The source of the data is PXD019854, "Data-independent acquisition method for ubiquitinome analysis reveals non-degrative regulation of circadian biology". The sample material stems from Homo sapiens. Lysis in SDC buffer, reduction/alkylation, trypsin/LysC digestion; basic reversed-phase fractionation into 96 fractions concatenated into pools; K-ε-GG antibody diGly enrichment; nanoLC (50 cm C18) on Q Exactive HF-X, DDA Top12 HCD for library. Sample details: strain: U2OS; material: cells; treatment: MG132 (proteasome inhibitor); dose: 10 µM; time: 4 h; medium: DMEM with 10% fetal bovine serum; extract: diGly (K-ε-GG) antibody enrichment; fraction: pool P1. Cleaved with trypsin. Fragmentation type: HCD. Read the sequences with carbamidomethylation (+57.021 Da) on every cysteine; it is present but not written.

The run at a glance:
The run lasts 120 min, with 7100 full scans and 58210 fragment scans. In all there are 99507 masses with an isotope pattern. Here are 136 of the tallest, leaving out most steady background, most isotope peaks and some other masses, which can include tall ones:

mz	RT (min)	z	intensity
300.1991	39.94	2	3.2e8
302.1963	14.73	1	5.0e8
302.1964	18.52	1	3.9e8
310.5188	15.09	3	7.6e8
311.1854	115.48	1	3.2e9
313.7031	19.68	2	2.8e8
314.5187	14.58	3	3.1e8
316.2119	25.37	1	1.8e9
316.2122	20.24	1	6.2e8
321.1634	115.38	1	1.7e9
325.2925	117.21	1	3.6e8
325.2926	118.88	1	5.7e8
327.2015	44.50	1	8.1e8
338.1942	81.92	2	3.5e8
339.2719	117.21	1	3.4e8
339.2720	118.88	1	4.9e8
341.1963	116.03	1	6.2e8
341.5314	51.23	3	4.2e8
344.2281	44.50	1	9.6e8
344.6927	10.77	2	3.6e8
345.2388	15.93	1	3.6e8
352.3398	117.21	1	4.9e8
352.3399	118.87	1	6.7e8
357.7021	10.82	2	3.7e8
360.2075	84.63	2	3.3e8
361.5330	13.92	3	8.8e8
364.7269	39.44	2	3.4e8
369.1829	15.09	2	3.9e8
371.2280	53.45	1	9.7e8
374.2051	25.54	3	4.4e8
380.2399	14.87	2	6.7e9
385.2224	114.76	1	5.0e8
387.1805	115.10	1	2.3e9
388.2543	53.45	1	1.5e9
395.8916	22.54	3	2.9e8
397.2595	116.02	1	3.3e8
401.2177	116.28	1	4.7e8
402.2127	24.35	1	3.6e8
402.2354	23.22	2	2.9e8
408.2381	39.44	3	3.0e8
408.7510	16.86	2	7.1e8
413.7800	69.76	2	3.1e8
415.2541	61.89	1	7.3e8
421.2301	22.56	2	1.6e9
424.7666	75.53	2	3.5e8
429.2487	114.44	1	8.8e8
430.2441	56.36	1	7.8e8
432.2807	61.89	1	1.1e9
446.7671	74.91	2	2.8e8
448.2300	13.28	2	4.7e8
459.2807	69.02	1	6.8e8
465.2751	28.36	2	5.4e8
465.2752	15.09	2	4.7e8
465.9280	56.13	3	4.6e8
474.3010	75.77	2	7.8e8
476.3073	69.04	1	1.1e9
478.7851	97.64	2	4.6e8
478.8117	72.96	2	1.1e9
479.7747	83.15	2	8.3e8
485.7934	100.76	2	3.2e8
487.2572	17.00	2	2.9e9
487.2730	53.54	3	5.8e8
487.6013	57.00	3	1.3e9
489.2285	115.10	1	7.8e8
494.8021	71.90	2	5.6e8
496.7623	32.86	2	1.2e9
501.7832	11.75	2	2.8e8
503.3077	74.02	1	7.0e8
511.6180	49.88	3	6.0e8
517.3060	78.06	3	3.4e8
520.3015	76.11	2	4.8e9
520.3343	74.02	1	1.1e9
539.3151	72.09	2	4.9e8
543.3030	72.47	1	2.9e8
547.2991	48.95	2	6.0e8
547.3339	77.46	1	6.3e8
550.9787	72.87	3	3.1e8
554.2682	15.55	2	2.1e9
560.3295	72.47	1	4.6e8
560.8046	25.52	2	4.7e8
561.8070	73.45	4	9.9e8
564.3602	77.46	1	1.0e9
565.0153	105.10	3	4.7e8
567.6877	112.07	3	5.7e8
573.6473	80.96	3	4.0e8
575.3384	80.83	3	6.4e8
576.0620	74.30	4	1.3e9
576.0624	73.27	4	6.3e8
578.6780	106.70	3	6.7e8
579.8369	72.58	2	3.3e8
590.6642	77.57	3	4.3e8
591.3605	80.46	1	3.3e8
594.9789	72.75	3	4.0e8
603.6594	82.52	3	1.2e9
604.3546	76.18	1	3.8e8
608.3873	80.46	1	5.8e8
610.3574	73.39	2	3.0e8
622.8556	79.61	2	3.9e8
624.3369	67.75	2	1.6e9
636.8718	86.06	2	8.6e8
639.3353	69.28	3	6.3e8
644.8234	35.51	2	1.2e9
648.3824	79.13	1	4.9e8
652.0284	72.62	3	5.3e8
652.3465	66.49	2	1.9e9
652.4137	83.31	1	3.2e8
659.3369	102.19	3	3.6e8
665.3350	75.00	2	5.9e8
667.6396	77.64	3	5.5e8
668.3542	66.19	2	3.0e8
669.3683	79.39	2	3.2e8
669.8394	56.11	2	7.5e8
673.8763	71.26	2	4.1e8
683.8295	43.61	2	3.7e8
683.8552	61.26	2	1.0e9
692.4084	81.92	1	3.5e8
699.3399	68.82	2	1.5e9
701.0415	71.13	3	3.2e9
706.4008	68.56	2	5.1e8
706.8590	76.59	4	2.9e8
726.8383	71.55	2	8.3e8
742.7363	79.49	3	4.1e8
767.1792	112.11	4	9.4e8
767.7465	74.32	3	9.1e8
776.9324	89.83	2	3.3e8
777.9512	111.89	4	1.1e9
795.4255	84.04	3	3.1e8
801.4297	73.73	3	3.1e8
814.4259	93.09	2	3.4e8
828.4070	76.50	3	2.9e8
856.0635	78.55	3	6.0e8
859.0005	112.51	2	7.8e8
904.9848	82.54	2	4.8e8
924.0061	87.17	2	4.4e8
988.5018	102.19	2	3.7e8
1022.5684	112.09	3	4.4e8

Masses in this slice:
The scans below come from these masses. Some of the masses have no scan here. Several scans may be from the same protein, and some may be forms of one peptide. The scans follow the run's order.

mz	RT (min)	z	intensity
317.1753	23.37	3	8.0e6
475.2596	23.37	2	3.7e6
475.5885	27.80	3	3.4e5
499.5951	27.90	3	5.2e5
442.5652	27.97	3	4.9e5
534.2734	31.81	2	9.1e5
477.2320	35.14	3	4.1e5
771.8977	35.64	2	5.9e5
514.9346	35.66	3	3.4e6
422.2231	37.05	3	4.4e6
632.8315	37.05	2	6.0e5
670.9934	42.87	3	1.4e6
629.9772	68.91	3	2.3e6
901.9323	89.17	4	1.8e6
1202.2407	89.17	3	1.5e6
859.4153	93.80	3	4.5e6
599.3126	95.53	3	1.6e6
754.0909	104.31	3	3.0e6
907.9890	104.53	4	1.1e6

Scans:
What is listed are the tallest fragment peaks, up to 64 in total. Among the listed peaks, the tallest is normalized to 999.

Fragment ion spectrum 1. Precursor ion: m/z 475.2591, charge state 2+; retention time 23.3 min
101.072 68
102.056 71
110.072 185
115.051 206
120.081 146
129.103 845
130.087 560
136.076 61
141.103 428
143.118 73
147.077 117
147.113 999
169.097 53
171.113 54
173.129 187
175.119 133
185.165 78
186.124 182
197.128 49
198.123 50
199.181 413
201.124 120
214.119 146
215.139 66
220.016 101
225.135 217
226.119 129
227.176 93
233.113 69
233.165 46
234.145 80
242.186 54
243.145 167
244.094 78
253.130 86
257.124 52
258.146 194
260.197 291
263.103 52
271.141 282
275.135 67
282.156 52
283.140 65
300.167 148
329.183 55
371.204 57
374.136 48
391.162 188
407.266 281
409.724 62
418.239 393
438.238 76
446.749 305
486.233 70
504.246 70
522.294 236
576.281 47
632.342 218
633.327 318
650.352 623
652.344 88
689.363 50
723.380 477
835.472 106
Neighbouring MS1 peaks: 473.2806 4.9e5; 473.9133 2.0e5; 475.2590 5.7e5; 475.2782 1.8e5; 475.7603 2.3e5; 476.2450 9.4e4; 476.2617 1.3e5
Fragment matches:
147.113 y1
260.197 y2
407.266 y3
522.294 y4
650.352 y5
446.749 y6^2+
300.167 b2
129.103 y1-H2O
130.087 y1-NH3
242.186 y2-H2O
632.342 y5-H2O
633.327 y5-NH3
438.238 y6-NH3^2+
282.156 b2-H2O
283.140 b2-NH3
391.162 internal QDF
486.233 internal K[GG]QD
504.246 internal QDFL
101.072 imm Q
120.081 imm F
Interpretation: GK[GG]QDFLK 99%
From: E3 SUMO-protein ligase RanBP2 (RANBP2, P49792) (or a close relative)

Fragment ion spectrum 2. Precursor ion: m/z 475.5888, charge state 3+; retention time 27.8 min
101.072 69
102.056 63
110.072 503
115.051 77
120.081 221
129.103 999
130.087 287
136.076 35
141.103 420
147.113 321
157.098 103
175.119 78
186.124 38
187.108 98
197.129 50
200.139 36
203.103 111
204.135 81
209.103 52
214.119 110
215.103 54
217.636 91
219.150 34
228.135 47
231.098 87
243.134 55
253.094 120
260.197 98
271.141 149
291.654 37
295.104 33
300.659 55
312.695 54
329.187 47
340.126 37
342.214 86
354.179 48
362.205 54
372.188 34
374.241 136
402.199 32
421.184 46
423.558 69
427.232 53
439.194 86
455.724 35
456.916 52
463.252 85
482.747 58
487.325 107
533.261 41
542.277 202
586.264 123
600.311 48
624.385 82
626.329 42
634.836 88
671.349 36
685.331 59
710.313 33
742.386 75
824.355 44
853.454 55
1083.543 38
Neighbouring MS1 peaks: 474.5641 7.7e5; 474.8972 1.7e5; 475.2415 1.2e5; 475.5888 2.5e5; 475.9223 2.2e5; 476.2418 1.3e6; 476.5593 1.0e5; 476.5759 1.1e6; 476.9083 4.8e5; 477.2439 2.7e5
Fragment matches:
147.113 y1
260.197 y2
374.241 y3
487.325 y4
624.385 y5
312.695 y5^2+
853.454 y7
427.232 y7^2+
1083.543 y9
542.277 y9^2+
342.214 b2
129.103 y1-H2O
130.087 y1-NH3
482.747 y8-H2O^2+
102.056 imm E
110.072 imm H
Interpretation: VK[GG]TENDHINLK 99%
From: Small ubiquitin-related modifier 3 (SUMO3, P55854)

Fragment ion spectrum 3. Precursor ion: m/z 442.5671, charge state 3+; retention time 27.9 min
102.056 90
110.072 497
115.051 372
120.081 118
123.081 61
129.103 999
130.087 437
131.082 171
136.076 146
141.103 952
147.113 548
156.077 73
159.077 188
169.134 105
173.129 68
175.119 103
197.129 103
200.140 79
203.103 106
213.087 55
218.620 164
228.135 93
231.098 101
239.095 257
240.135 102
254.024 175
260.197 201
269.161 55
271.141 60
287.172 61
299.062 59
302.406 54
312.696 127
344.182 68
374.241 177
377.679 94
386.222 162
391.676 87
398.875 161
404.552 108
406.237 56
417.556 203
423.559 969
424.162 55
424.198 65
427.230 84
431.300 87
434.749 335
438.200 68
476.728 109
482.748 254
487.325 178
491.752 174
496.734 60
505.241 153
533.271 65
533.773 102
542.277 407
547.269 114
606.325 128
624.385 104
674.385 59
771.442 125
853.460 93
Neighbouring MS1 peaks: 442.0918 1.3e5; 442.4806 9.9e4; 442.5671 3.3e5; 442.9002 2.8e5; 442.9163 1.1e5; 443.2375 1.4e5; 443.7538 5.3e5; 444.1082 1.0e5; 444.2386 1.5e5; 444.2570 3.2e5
Against scan 2, this peptide measures about 99.07 Da lighter. Recurring here: that scan's y2, y3, y4, y5, y5^2+, y7, y7^2+ and y9^2+.
Fragment matches:
147.113 y1
260.197 y2
374.241 y3
487.325 y4
624.385 y5
312.696 y5^2+
853.460 y7
427.230 y7^2+
491.752 y8^2+
542.277 y9^2+
476.728 b7^2+
129.103 y1-H2O
130.087 y1-NH3
482.748 y8-H2O^2+
533.271 y9-H2O^2+
102.056 imm E
110.072 imm H
Interpretation: K[GG]TENDHINLK 99%
From: Small ubiquitin-related modifier 3 (SUMO3, P55854)

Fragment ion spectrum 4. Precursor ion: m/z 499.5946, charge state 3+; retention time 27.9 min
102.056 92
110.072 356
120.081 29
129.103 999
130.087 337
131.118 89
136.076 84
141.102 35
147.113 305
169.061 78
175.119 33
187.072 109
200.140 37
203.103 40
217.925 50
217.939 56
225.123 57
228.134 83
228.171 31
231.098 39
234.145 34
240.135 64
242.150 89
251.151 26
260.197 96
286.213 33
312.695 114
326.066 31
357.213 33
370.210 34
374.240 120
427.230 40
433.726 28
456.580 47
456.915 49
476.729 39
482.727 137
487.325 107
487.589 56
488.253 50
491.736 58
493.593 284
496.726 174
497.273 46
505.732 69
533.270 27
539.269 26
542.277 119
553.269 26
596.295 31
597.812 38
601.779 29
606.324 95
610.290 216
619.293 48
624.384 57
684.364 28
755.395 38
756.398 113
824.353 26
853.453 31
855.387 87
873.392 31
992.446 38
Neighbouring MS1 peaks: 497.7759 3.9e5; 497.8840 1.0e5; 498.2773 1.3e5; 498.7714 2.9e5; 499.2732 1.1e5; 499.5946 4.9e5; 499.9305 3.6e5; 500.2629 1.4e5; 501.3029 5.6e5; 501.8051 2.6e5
Relative to scan 2, the neutral mass is about 72.02 Da heavier. The peaks in common include that scan's y2, y3, y4, y5, y5^2+, y7, y7^2+ and y9^2+.
Fragment matches:
147.113 y1
260.197 y2
374.240 y3
487.325 y4
624.384 y5
312.695 y5^2+
370.210 y6^2+
853.453 y7
427.230 y7^2+
542.277 y9^2+
606.324 y10^2+
684.364 y12^2+
456.580 y12^3+
187.072 b2
873.392 b8
505.732 b9^2+
619.293 b11^2+
129.103 y1-H2O
130.087 y1-NH3
357.213 y3-NH3
533.270 y9-H2O^2+
597.812 y10-NH3^2+
169.061 b2-H2O
497.273 b5-H2O
855.387 b8-H2O
992.446 b9-H2O
496.726 b9-H2O^2+
553.269 b10-H2O^2+
610.290 b11-H2O^2+
102.056 a1
493.593 prec-H2O^3+
200.140 internal IN-CO
203.103 internal TE-CO
228.134 internal IN
228.171 internal VK
231.098 internal TE
251.151 internal HI
110.072 imm H
456.915 y12^3+ M+1
Interpretation: EGVKTENDHINLK 99%
From: Small ubiquitin-related modifier 3 (SUMO3, P55854)

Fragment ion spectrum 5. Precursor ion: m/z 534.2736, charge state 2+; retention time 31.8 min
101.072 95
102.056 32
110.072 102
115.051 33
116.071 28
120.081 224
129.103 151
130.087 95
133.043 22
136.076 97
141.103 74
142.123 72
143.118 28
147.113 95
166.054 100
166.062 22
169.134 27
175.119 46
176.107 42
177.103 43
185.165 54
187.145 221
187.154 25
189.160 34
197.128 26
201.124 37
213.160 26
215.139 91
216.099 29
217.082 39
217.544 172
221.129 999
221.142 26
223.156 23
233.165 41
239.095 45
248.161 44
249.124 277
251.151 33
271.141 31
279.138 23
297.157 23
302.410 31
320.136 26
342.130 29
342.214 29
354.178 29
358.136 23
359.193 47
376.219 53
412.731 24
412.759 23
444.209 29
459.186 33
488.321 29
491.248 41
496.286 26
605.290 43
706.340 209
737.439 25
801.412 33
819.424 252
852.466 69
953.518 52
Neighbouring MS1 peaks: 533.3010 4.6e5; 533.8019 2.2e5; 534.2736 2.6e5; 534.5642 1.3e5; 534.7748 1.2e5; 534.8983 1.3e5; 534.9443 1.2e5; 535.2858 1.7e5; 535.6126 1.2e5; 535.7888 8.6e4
Fragment matches:
147.113 y1
248.161 y2
376.219 y3
491.248 y4
605.290 y5
706.340 y6
819.424 y7
249.124 b2
129.103 y1-H2O
130.087 y1-NH3
359.193 y3-NH3
801.412 y7-H2O
221.129 a2
187.145 internal LT-CO
197.128 internal LT-H2O
215.139 internal LT
216.099 internal TN
358.136 internal NDQ
444.209 internal LTND
459.186 internal TNDQ
101.072 imm Q
120.081 imm F
Interpretation: TFLTNDQTK 99%
From: E3 SUMO-protein ligase RanBP2 (RANBP2, P49792) (or a close relative)

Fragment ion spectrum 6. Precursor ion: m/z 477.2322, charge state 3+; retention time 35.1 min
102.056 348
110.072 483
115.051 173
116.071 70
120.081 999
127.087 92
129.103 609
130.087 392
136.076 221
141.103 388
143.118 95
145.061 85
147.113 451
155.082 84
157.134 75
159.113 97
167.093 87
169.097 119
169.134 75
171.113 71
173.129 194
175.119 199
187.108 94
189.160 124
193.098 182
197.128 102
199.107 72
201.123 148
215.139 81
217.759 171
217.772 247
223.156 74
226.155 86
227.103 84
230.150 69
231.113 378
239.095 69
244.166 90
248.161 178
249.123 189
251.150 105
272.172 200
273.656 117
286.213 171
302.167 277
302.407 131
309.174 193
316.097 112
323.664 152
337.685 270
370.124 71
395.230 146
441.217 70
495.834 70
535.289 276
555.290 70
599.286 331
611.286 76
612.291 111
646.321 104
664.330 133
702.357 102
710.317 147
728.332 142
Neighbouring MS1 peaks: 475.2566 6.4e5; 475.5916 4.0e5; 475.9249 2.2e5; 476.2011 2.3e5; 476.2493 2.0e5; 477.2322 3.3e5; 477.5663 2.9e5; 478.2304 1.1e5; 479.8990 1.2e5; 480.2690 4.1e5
Fragment matches:
147.113 y1
248.161 y2
395.230 y3
599.286 y5
728.332 y6
169.097 b2
555.290 b5
702.357 b6
129.103 y1-H2O
130.087 y1-NH3
230.150 y2-H2O
116.071 y2-NH3^2+
535.289 y5-CH4SO
664.330 y6-CH4SO
710.317 y6-H2O
141.103 a2
102.056 imm E
120.081 imm F
Interpretation: APK[GG]SGFEGM[Oxidation]FTK 99%
From: E3 SUMO-protein ligase RanBP2 (RANBP2, P49792)

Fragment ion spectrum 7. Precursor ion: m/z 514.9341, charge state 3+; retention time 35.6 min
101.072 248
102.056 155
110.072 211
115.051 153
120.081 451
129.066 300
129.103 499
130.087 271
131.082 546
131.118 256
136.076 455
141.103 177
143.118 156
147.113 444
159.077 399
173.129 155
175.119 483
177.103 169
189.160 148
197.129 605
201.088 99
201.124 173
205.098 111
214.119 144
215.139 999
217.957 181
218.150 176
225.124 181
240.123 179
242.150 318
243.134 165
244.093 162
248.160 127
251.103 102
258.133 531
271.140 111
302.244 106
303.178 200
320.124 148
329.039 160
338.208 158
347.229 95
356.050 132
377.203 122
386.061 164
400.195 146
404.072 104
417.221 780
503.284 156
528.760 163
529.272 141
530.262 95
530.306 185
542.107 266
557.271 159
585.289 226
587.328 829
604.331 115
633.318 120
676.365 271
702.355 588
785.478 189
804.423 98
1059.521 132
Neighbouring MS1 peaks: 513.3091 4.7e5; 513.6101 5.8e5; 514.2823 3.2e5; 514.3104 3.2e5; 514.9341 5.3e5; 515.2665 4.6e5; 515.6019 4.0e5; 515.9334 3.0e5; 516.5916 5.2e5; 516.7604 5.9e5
Fragment matches:
175.119 y1
303.178 y2
417.221 y3
530.306 y4
587.328 y5
702.355 y6
1059.521 y8
530.262 y8^2+
243.134 b2
400.195 y3-NH3
585.289 y9-H2O^2+
225.124 b2-H2O
338.208 b3-H2O
102.056 a1
215.139 a2
101.072 imm Q
Interpretation: EILQDK[GG]DGLNQR 99%
From: Nucleolar protein 6 (NOL6, Q9H6R4)

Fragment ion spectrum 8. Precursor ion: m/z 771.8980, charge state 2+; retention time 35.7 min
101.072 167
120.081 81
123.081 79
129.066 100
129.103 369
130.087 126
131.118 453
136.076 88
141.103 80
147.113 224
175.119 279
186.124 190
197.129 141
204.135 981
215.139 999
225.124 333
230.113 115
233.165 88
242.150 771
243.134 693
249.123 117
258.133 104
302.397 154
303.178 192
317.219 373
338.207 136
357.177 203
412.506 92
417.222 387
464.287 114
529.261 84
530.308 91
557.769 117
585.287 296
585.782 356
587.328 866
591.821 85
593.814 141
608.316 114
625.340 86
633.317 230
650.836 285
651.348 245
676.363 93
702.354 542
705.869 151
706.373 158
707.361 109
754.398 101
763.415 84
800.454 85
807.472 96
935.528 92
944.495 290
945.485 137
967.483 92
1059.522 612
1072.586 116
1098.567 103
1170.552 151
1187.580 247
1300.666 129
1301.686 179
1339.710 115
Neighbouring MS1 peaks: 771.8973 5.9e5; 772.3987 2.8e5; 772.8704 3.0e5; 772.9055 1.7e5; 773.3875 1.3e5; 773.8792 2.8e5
The same neutral mass as scan 7, in a different charge state and at about the same time. Shared peaks include that scan's b2, y1, y2, y3, y4, y5, y6 and y8.
Fragment matches:
175.119 y1
303.178 y2
417.222 y3
530.308 y4
587.328 y5
702.354 y6
944.495 y7
1059.522 y8
1187.580 y9
1300.666 y10
650.836 y10^2+
243.134 b2
1170.552 y9-NH3
585.287 y9-H2O^2+
585.782 y9-NH3^2+
225.124 b2-H2O
338.207 b3-H2O
215.139 a2
242.150 internal LQ
357.177 internal LQD
101.072 imm Q
Interpretation: EILQDK[GG]DGLNQR 99%
From: Nucleolar protein 6 (NOL6, Q9H6R4)

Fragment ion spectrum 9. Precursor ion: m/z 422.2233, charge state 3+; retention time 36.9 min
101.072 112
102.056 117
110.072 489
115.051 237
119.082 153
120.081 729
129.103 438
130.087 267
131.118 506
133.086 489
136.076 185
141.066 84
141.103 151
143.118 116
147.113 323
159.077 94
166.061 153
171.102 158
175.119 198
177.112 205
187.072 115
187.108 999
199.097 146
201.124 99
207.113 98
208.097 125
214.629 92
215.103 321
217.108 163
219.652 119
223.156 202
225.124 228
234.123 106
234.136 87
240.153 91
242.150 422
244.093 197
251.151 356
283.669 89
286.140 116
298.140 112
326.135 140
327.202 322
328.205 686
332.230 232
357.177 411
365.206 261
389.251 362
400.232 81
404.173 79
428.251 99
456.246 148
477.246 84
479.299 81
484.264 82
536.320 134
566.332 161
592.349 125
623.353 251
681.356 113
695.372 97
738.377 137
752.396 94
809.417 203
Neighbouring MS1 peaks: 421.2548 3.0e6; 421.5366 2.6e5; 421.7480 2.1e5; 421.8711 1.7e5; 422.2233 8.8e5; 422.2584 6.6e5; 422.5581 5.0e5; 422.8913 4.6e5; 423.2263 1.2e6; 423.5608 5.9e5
Fragment matches:
147.113 y1
389.251 y2
536.320 y3
623.353 y4
738.377 y5
809.417 y6
242.150 b2
357.177 b3
456.246 b4
129.103 y1-H2O
130.087 y1-NH3
225.124 b2-NH3
428.251 a4
286.140 internal DVA
477.246 internal SFK[GG]
101.072 imm Q
120.081 imm F
Interpretation: LQDVADSFK[GG]K 99%
From: E3 SUMO-protein ligase RanBP2 (RANBP2, P49792) (or a close relative)

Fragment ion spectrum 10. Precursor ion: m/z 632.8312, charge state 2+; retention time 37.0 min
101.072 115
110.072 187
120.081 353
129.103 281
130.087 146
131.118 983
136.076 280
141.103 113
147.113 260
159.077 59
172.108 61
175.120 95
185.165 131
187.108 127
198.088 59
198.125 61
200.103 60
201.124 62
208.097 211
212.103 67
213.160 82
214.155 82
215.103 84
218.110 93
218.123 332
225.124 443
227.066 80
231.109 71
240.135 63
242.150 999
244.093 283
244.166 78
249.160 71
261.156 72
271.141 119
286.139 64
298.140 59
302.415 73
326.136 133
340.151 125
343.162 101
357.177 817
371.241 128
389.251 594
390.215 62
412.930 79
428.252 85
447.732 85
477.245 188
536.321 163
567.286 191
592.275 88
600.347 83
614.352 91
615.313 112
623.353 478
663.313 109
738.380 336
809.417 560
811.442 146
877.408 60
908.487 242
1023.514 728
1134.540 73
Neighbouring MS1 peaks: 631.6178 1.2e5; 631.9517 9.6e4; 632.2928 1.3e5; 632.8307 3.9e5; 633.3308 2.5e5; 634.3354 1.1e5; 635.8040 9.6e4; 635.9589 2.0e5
Same neutral mass as scan 9, in a different charge state and at about the same time. Shared peaks include scan 9's b2, b3, y1, y2, y3, y4, y5 and y6.
Fragment matches:
147.113 y1
389.251 y2
536.321 y3
623.353 y4
738.380 y5
809.417 y6
908.487 y7
1023.514 y8
242.150 b2
357.177 b3
129.103 y1-H2O
130.087 y1-NH3
371.241 y2-H2O
1134.540 y9-NH3
567.286 y9-H2O^2+
225.124 b2-NH3
340.151 b3-NH3
214.155 a2
187.108 internal DV-CO
215.103 internal DV
244.093 internal QD
286.139 internal DVA
343.162 internal QDV
390.215 internal FK[GG]
477.245 internal SFK[GG]
592.275 internal DSFK[GG]
101.072 imm Q
120.081 imm F
Interpretation: LQDVADSFK[GG]K 98%
From: E3 SUMO-protein ligase RanBP2 (RANBP2, P49792) (or a close relative)

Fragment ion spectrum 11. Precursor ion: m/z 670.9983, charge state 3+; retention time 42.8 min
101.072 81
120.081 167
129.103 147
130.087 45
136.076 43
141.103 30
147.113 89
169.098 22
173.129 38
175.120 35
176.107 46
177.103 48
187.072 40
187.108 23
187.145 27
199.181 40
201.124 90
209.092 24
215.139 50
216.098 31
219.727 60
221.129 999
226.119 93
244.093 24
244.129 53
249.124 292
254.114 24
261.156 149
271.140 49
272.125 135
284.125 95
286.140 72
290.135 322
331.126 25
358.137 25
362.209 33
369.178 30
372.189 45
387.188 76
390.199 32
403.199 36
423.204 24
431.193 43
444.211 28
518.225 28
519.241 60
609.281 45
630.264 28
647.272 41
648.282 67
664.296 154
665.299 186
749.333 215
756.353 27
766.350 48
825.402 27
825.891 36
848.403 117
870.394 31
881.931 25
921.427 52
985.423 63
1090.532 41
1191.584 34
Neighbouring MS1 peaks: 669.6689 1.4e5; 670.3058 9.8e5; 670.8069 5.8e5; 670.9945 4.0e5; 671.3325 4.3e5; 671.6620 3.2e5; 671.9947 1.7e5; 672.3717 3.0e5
Compared with scan 5, this peptide measures about 943.44 Da heavier. Shared peaks include that scan's b2 and y1. Moved by the same mass: that scan's y2 to 1191.584 (y9 here).
Fragment matches:
147.113 y1
261.156 y2
390.199 y3
519.241 y4
648.282 y5
749.333 y6
848.403 y7
1090.532 y8
1191.584 y9
881.931 y14^2+
249.124 b2
362.209 b3
921.427 b8
129.103 y1-H2O
130.087 y1-NH3
244.129 y2-NH3
372.189 y3-H2O
766.350 y12-NH3^2+
221.129 a2
173.129 internal VT-CO
187.145 internal LT-CO
201.124 internal VT
215.139 internal LT
216.098 internal TN
244.093 internal DQ
331.126 internal TND
358.137 internal NDQ
444.211 internal LTND
101.072 imm Q
120.081 imm F
Interpretation: TFLTNDQTK[GG]VTEEENK 90%
From: E3 SUMO-protein ligase RanBP2 (RANBP2, P49792) (or a close relative)

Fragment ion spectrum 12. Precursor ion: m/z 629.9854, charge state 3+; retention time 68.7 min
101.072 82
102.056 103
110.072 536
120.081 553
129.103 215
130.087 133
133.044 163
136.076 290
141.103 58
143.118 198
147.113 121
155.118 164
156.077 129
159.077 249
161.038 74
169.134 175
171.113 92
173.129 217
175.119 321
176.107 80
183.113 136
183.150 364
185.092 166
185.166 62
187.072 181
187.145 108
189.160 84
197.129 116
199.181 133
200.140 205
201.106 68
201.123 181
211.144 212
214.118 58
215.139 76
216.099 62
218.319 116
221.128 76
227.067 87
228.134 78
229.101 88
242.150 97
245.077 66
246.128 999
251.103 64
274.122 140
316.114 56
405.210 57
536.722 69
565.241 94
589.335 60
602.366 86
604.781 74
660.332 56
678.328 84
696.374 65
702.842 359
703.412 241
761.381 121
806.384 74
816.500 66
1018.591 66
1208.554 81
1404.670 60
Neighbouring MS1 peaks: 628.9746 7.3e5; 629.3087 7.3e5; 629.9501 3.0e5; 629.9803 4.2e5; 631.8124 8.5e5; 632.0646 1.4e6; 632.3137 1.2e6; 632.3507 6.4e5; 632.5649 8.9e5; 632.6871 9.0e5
Fragment matches:
175.119 y1
405.210 y3
565.241 y4
678.328 y5
806.384 y6
1208.554 y8
604.781 y8^2+
1404.670 y10
702.842 y10^2+
274.122 b2
133.044 a1
246.128 a2
101.072 imm Q
102.056 imm E
Interpretation: CLPLPVCK[GG]QLCTER 90%
From: E3 SUMO-protein ligase RanBP2 (RANBP2, P49792) (or a close relative)

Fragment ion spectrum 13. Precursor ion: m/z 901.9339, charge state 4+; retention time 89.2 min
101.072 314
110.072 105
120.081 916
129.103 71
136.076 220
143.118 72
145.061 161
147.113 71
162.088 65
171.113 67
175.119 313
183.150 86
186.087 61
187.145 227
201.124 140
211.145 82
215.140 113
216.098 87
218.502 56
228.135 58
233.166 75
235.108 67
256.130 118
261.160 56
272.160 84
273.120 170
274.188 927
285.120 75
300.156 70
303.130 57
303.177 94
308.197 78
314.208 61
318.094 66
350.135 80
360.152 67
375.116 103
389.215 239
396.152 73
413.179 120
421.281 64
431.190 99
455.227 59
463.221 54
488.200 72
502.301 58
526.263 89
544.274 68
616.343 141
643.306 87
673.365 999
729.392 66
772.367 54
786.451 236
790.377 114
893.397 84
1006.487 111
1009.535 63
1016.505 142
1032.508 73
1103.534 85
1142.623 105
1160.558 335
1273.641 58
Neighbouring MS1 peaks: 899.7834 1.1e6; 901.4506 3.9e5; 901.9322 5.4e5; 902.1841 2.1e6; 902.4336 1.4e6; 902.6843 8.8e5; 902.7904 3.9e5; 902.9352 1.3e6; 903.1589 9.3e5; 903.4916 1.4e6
Fragment matches:
175.119 y1
274.188 y2
389.215 y3
502.301 y4
616.343 y5
673.365 y6
786.451 y7
1016.505 y9
1103.534 y10
1160.558 y11
1273.641 y12
145.061 b2
273.120 b3
360.152 b4
431.190 b5
544.274 b6
893.397 b9
1006.487 b10
413.179 b5-H2O
526.263 b6-H2O
143.118 internal LG-CO
171.113 internal LG
186.087 internal GQ
216.098 internal QS
228.135 internal NI
233.166 internal LF-CO
235.108 internal FS
261.160 internal LF
272.160 internal SAL
285.120 internal SSQ-H2O
300.156 internal DAL
303.130 internal SSQ
318.094 internal SDD
350.135 internal YDA
375.116 internal GSDD
455.227 internal PK[GG]D
463.221 internal ALYD
643.306 internal PK[GG]DTS
790.377 internal PK[GG]DTSF
101.072 imm Q
120.081 imm F
136.076 imm Y
Interpretation: SGQSALYDALFSSQSPK[GG]DTSFLGSDDIGNIDVR 99%
From: E3 SUMO-protein ligase RanBP2 (RANBP2, P49792)

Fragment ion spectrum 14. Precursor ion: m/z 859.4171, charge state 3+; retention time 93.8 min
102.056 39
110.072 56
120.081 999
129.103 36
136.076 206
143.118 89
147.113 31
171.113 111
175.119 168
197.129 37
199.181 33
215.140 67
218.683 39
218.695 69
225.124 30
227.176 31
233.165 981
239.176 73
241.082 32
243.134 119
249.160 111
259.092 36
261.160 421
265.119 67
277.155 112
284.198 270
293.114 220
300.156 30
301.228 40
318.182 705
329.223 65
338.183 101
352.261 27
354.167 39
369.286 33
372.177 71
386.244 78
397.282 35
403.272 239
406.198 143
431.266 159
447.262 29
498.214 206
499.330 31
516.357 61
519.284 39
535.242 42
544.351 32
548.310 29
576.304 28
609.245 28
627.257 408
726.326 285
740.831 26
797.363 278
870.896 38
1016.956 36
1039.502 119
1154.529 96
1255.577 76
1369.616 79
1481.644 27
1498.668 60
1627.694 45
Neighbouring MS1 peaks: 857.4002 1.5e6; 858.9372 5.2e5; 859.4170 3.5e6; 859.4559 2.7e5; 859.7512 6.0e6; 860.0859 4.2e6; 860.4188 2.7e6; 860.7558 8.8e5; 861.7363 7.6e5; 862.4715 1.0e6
Fragment matches:
175.119 y1
338.183 y2
498.214 y3
627.257 y4
726.326 y5
797.363 y6
1039.502 y7
1154.529 y8
1255.577 y9
1369.616 y10
1498.668 y11
1627.694 y12
870.896 y13^2+
1016.956 y15^2+
261.160 b2
318.182 b3
431.266 b4
544.351 b5
609.245 y4-H2O
1481.644 y11-NH3
740.831 y11-H2O^2+
233.165 a2
403.272 a4
516.357 a5
143.118 internal LG-CO
171.113 internal LG
199.181 internal LL-CO
215.140 internal EL-CO
225.124 internal EL-H2O
227.176 internal LL
241.082 internal EE-H2O
243.134 internal EL
249.160 internal LY-CO
259.092 internal EE
265.119 internal YE-CO
277.155 internal LY
284.198 internal LGL
293.114 internal YE
300.156 internal AVE
354.167 internal ELE-H2O
372.177 internal ELE
397.282 internal LGLL
406.198 internal LYE
447.262 internal GLLY
519.284 internal LLYE
535.242 internal YELE
102.056 imm E
120.081 imm F
136.076 imm Y
Interpretation: FLGLLYELEENTDK[GG]AVECYR 99%
From: E3 SUMO-protein ligase RanBP2 (RANBP2, P49792)

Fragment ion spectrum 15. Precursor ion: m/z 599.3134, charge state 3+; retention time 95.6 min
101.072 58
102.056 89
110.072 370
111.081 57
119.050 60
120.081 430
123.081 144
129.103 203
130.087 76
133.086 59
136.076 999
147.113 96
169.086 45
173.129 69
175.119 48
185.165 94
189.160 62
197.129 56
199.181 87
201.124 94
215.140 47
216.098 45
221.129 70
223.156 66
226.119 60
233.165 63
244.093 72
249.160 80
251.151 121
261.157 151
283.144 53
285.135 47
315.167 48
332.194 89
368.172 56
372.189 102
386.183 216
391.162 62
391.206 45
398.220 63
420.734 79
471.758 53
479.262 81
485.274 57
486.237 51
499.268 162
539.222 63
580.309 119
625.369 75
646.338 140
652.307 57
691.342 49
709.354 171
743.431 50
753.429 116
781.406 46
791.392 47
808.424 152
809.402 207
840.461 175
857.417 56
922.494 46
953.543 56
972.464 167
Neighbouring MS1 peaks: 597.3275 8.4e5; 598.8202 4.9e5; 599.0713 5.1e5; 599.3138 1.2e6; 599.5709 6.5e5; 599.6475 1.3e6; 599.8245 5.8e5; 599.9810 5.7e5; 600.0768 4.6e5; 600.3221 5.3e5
Fragment matches:
147.113 y1
261.157 y2
332.194 y3
479.262 y4
580.309 y5
709.354 y6
808.424 y7
244.093 b2
391.162 b3
129.103 y1-H2O
130.087 y1-NH3
315.167 y3-NH3
691.342 y6-H2O
791.392 y7-NH3
486.237 b4-H2O
857.417 b6-H2O
101.072 a1
216.098 a2
485.274 internal LK[GG]E
102.056 imm E
120.081 imm F
Interpretation: QDFLK[GG]EIVETFANK 99%
From: E3 SUMO-protein ligase RanBP2 (RANBP2, P49792)

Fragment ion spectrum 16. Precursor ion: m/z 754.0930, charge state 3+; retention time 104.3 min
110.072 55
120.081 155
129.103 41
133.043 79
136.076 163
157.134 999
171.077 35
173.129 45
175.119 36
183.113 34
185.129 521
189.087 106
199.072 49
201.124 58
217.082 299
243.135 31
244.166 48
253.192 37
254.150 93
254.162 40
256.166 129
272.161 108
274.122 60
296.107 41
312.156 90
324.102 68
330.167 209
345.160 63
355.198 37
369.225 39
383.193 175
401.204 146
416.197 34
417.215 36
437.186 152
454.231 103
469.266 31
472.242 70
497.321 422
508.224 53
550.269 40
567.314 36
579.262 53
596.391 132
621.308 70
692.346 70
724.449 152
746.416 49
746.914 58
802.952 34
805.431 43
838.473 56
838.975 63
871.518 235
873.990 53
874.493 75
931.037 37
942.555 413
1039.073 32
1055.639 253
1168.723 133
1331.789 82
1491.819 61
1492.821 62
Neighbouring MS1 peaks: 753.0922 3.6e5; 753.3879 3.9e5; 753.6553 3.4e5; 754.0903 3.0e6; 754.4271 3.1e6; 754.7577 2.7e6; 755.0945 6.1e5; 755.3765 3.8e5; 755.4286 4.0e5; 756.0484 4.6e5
Fragment matches:
244.166 y2
497.321 y4
596.391 y5
724.449 y6
871.518 y7
942.555 y8
1055.639 y9
1168.723 y10
1331.789 y11
1491.819 y12
746.416 y12^2+
802.952 y13^2+
838.473 y14^2+
873.990 y15^2+
185.129 b2
272.161 b3
401.204 b4
129.103 y1-H2O
254.150 b3-H2O
383.193 b4-H2O
567.314 b6-H2O
157.134 a2
173.129 internal LS-CO
183.113 internal LS-H2O
189.087 internal SE-CO
199.072 internal SE-H2O
201.124 internal LS
217.082 internal SE
243.135 internal EL
254.162 internal PR
256.166 internal LAA
274.122 internal LC
296.107 internal CY-CO
312.156 internal LSE-H2O
324.102 internal CY
330.167 internal LSE
345.160 internal ALC
416.197 internal AALC
437.186 internal LCY
508.224 internal ALCY
550.269 internal LCYL
120.081 imm F
133.043 imm C(cam)
136.076 imm Y
746.914 y12^2+ M+1
838.975 y14^2+ M+1
874.493 y15^2+ M+1
1492.821 y12 M+1
Interpretation: ALSELAALCYLIAFQVPRPK 99%
From: E3 SUMO-protein ligase RanBP2 (RANBP2, P49792) (or a close relative)

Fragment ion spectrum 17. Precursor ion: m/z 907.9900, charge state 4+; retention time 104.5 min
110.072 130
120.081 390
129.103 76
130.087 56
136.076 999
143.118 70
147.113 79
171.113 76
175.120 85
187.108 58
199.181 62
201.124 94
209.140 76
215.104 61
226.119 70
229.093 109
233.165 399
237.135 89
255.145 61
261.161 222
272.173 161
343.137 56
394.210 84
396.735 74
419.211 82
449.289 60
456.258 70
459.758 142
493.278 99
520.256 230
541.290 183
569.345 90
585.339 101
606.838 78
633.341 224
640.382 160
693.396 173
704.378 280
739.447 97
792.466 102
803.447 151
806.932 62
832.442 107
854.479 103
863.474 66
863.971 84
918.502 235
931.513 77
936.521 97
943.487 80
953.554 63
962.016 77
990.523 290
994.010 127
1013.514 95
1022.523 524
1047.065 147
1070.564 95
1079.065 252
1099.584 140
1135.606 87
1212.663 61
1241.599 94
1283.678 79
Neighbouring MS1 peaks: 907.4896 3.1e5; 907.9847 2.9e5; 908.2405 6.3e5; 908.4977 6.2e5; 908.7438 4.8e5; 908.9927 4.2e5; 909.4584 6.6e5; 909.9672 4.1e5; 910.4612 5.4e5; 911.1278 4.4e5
Fragment matches:
175.120 y1
272.173 y2
419.211 y3
520.256 y4
633.341 y5
704.378 y6
803.447 y7
806.932 y14^2+
863.474 y15^2+
943.487 y16^2+
994.010 y17^2+
1022.523 y18^2+
1079.065 y19^2+
261.161 b2
854.479 b8
953.554 b9
255.145 y2-NH3
456.258 y4-CH4SO
569.345 y5-CH4SO
640.382 y6-CH4SO
739.447 y7-CH4SO
962.016 y17-CH4SO^2+
990.523 y18-CH4SO^2+
1013.514 y18-H2O^2+
1047.065 y19-CH4SO^2+
936.521 b9-NH3
233.165 a2
143.118 internal LG-CO
171.113 internal LG
187.108 internal VD-CO
201.124 internal VT
215.104 internal VD
394.210 internal PPAQ
493.278 internal PPAQV
120.081 imm F
136.076 imm Y
863.971 y15^2+ M+1
Interpretation: FLPPAQVTVVGSYLLGTCIRPDINVDVALTM[Oxidation]PR 99%
From: Nucleolar protein 6 (NOL6, Q9H6R4)

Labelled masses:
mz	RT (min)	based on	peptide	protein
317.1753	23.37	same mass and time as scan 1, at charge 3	GK[GG]QDFLK	RANBP2 (or a close relative)
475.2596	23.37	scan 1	GK[GG]QDFLK	RANBP2 (or a close relative)
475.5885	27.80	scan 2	VK[GG]TENDHINLK	SUMO3
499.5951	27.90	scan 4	EGVKTENDHINLK	SUMO3
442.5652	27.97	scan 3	K[GG]TENDHINLK	SUMO3
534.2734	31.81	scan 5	TFLTNDQTK	RANBP2 (or a close relative)
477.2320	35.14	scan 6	APK[GG]SGFEGM[Oxidation]FTK	RANBP2
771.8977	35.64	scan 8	EILQDK[GG]DGLNQR	NOL6
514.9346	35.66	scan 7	EILQDK[GG]DGLNQR	NOL6
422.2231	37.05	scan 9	LQDVADSFK[GG]K	RANBP2 (or a close relative)
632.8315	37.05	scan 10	LQDVADSFK[GG]K	RANBP2 (or a close relative)
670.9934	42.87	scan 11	TFLTNDQTK[GG]VTEEENK	RANBP2 (or a close relative)
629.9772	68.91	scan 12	CLPLPVCK[GG]QLCTER	RANBP2 (or a close relative)
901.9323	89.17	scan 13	SGQSALYDALFSSQSPK[GG]DTSFLGSDDIGNIDVR	RANBP2
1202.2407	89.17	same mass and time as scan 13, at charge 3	SGQSALYDALFSSQSPK[GG]DTSFLGSDDIGNIDVR	RANBP2
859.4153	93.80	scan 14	FLGLLYELEENTDK[GG]AVECYR	RANBP2
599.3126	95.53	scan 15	QDFLK[GG]EIVETFANK	RANBP2
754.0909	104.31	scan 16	ALSELAALCYLIAFQVPRPK	RANBP2 (or a close relative)
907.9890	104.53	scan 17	FLPPAQVTVVGSYLLGTCIRPDINVDVALTM[Oxidation]PR	NOL6

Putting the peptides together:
- Scans 1, 5, 6, 9, 10, 11, 12, 13, 14, 15 and 16: 10 peptides of E3 SUMO-protein ligase RanBP2 (RANBP2, P49792). These scans cover residues 65-84, 311-330, 364-412, 514-527, 1594-1605, 2182-2197 and 2425-2434 of its 3224 residues. 6 of the peptides could also come from a close relative.
- Scans 2, 3 and 4: 3 peptides of Small ubiquitin-related modifier 3 (SUMO3, P55854). These scans cover residues 8-20 of its 103 residues.
- Scans 7, 8 and 17: 2 peptides of Nucleolar protein 6 (NOL6, Q9H6R4). These scans cover residues 154-198 of its 1146 residues.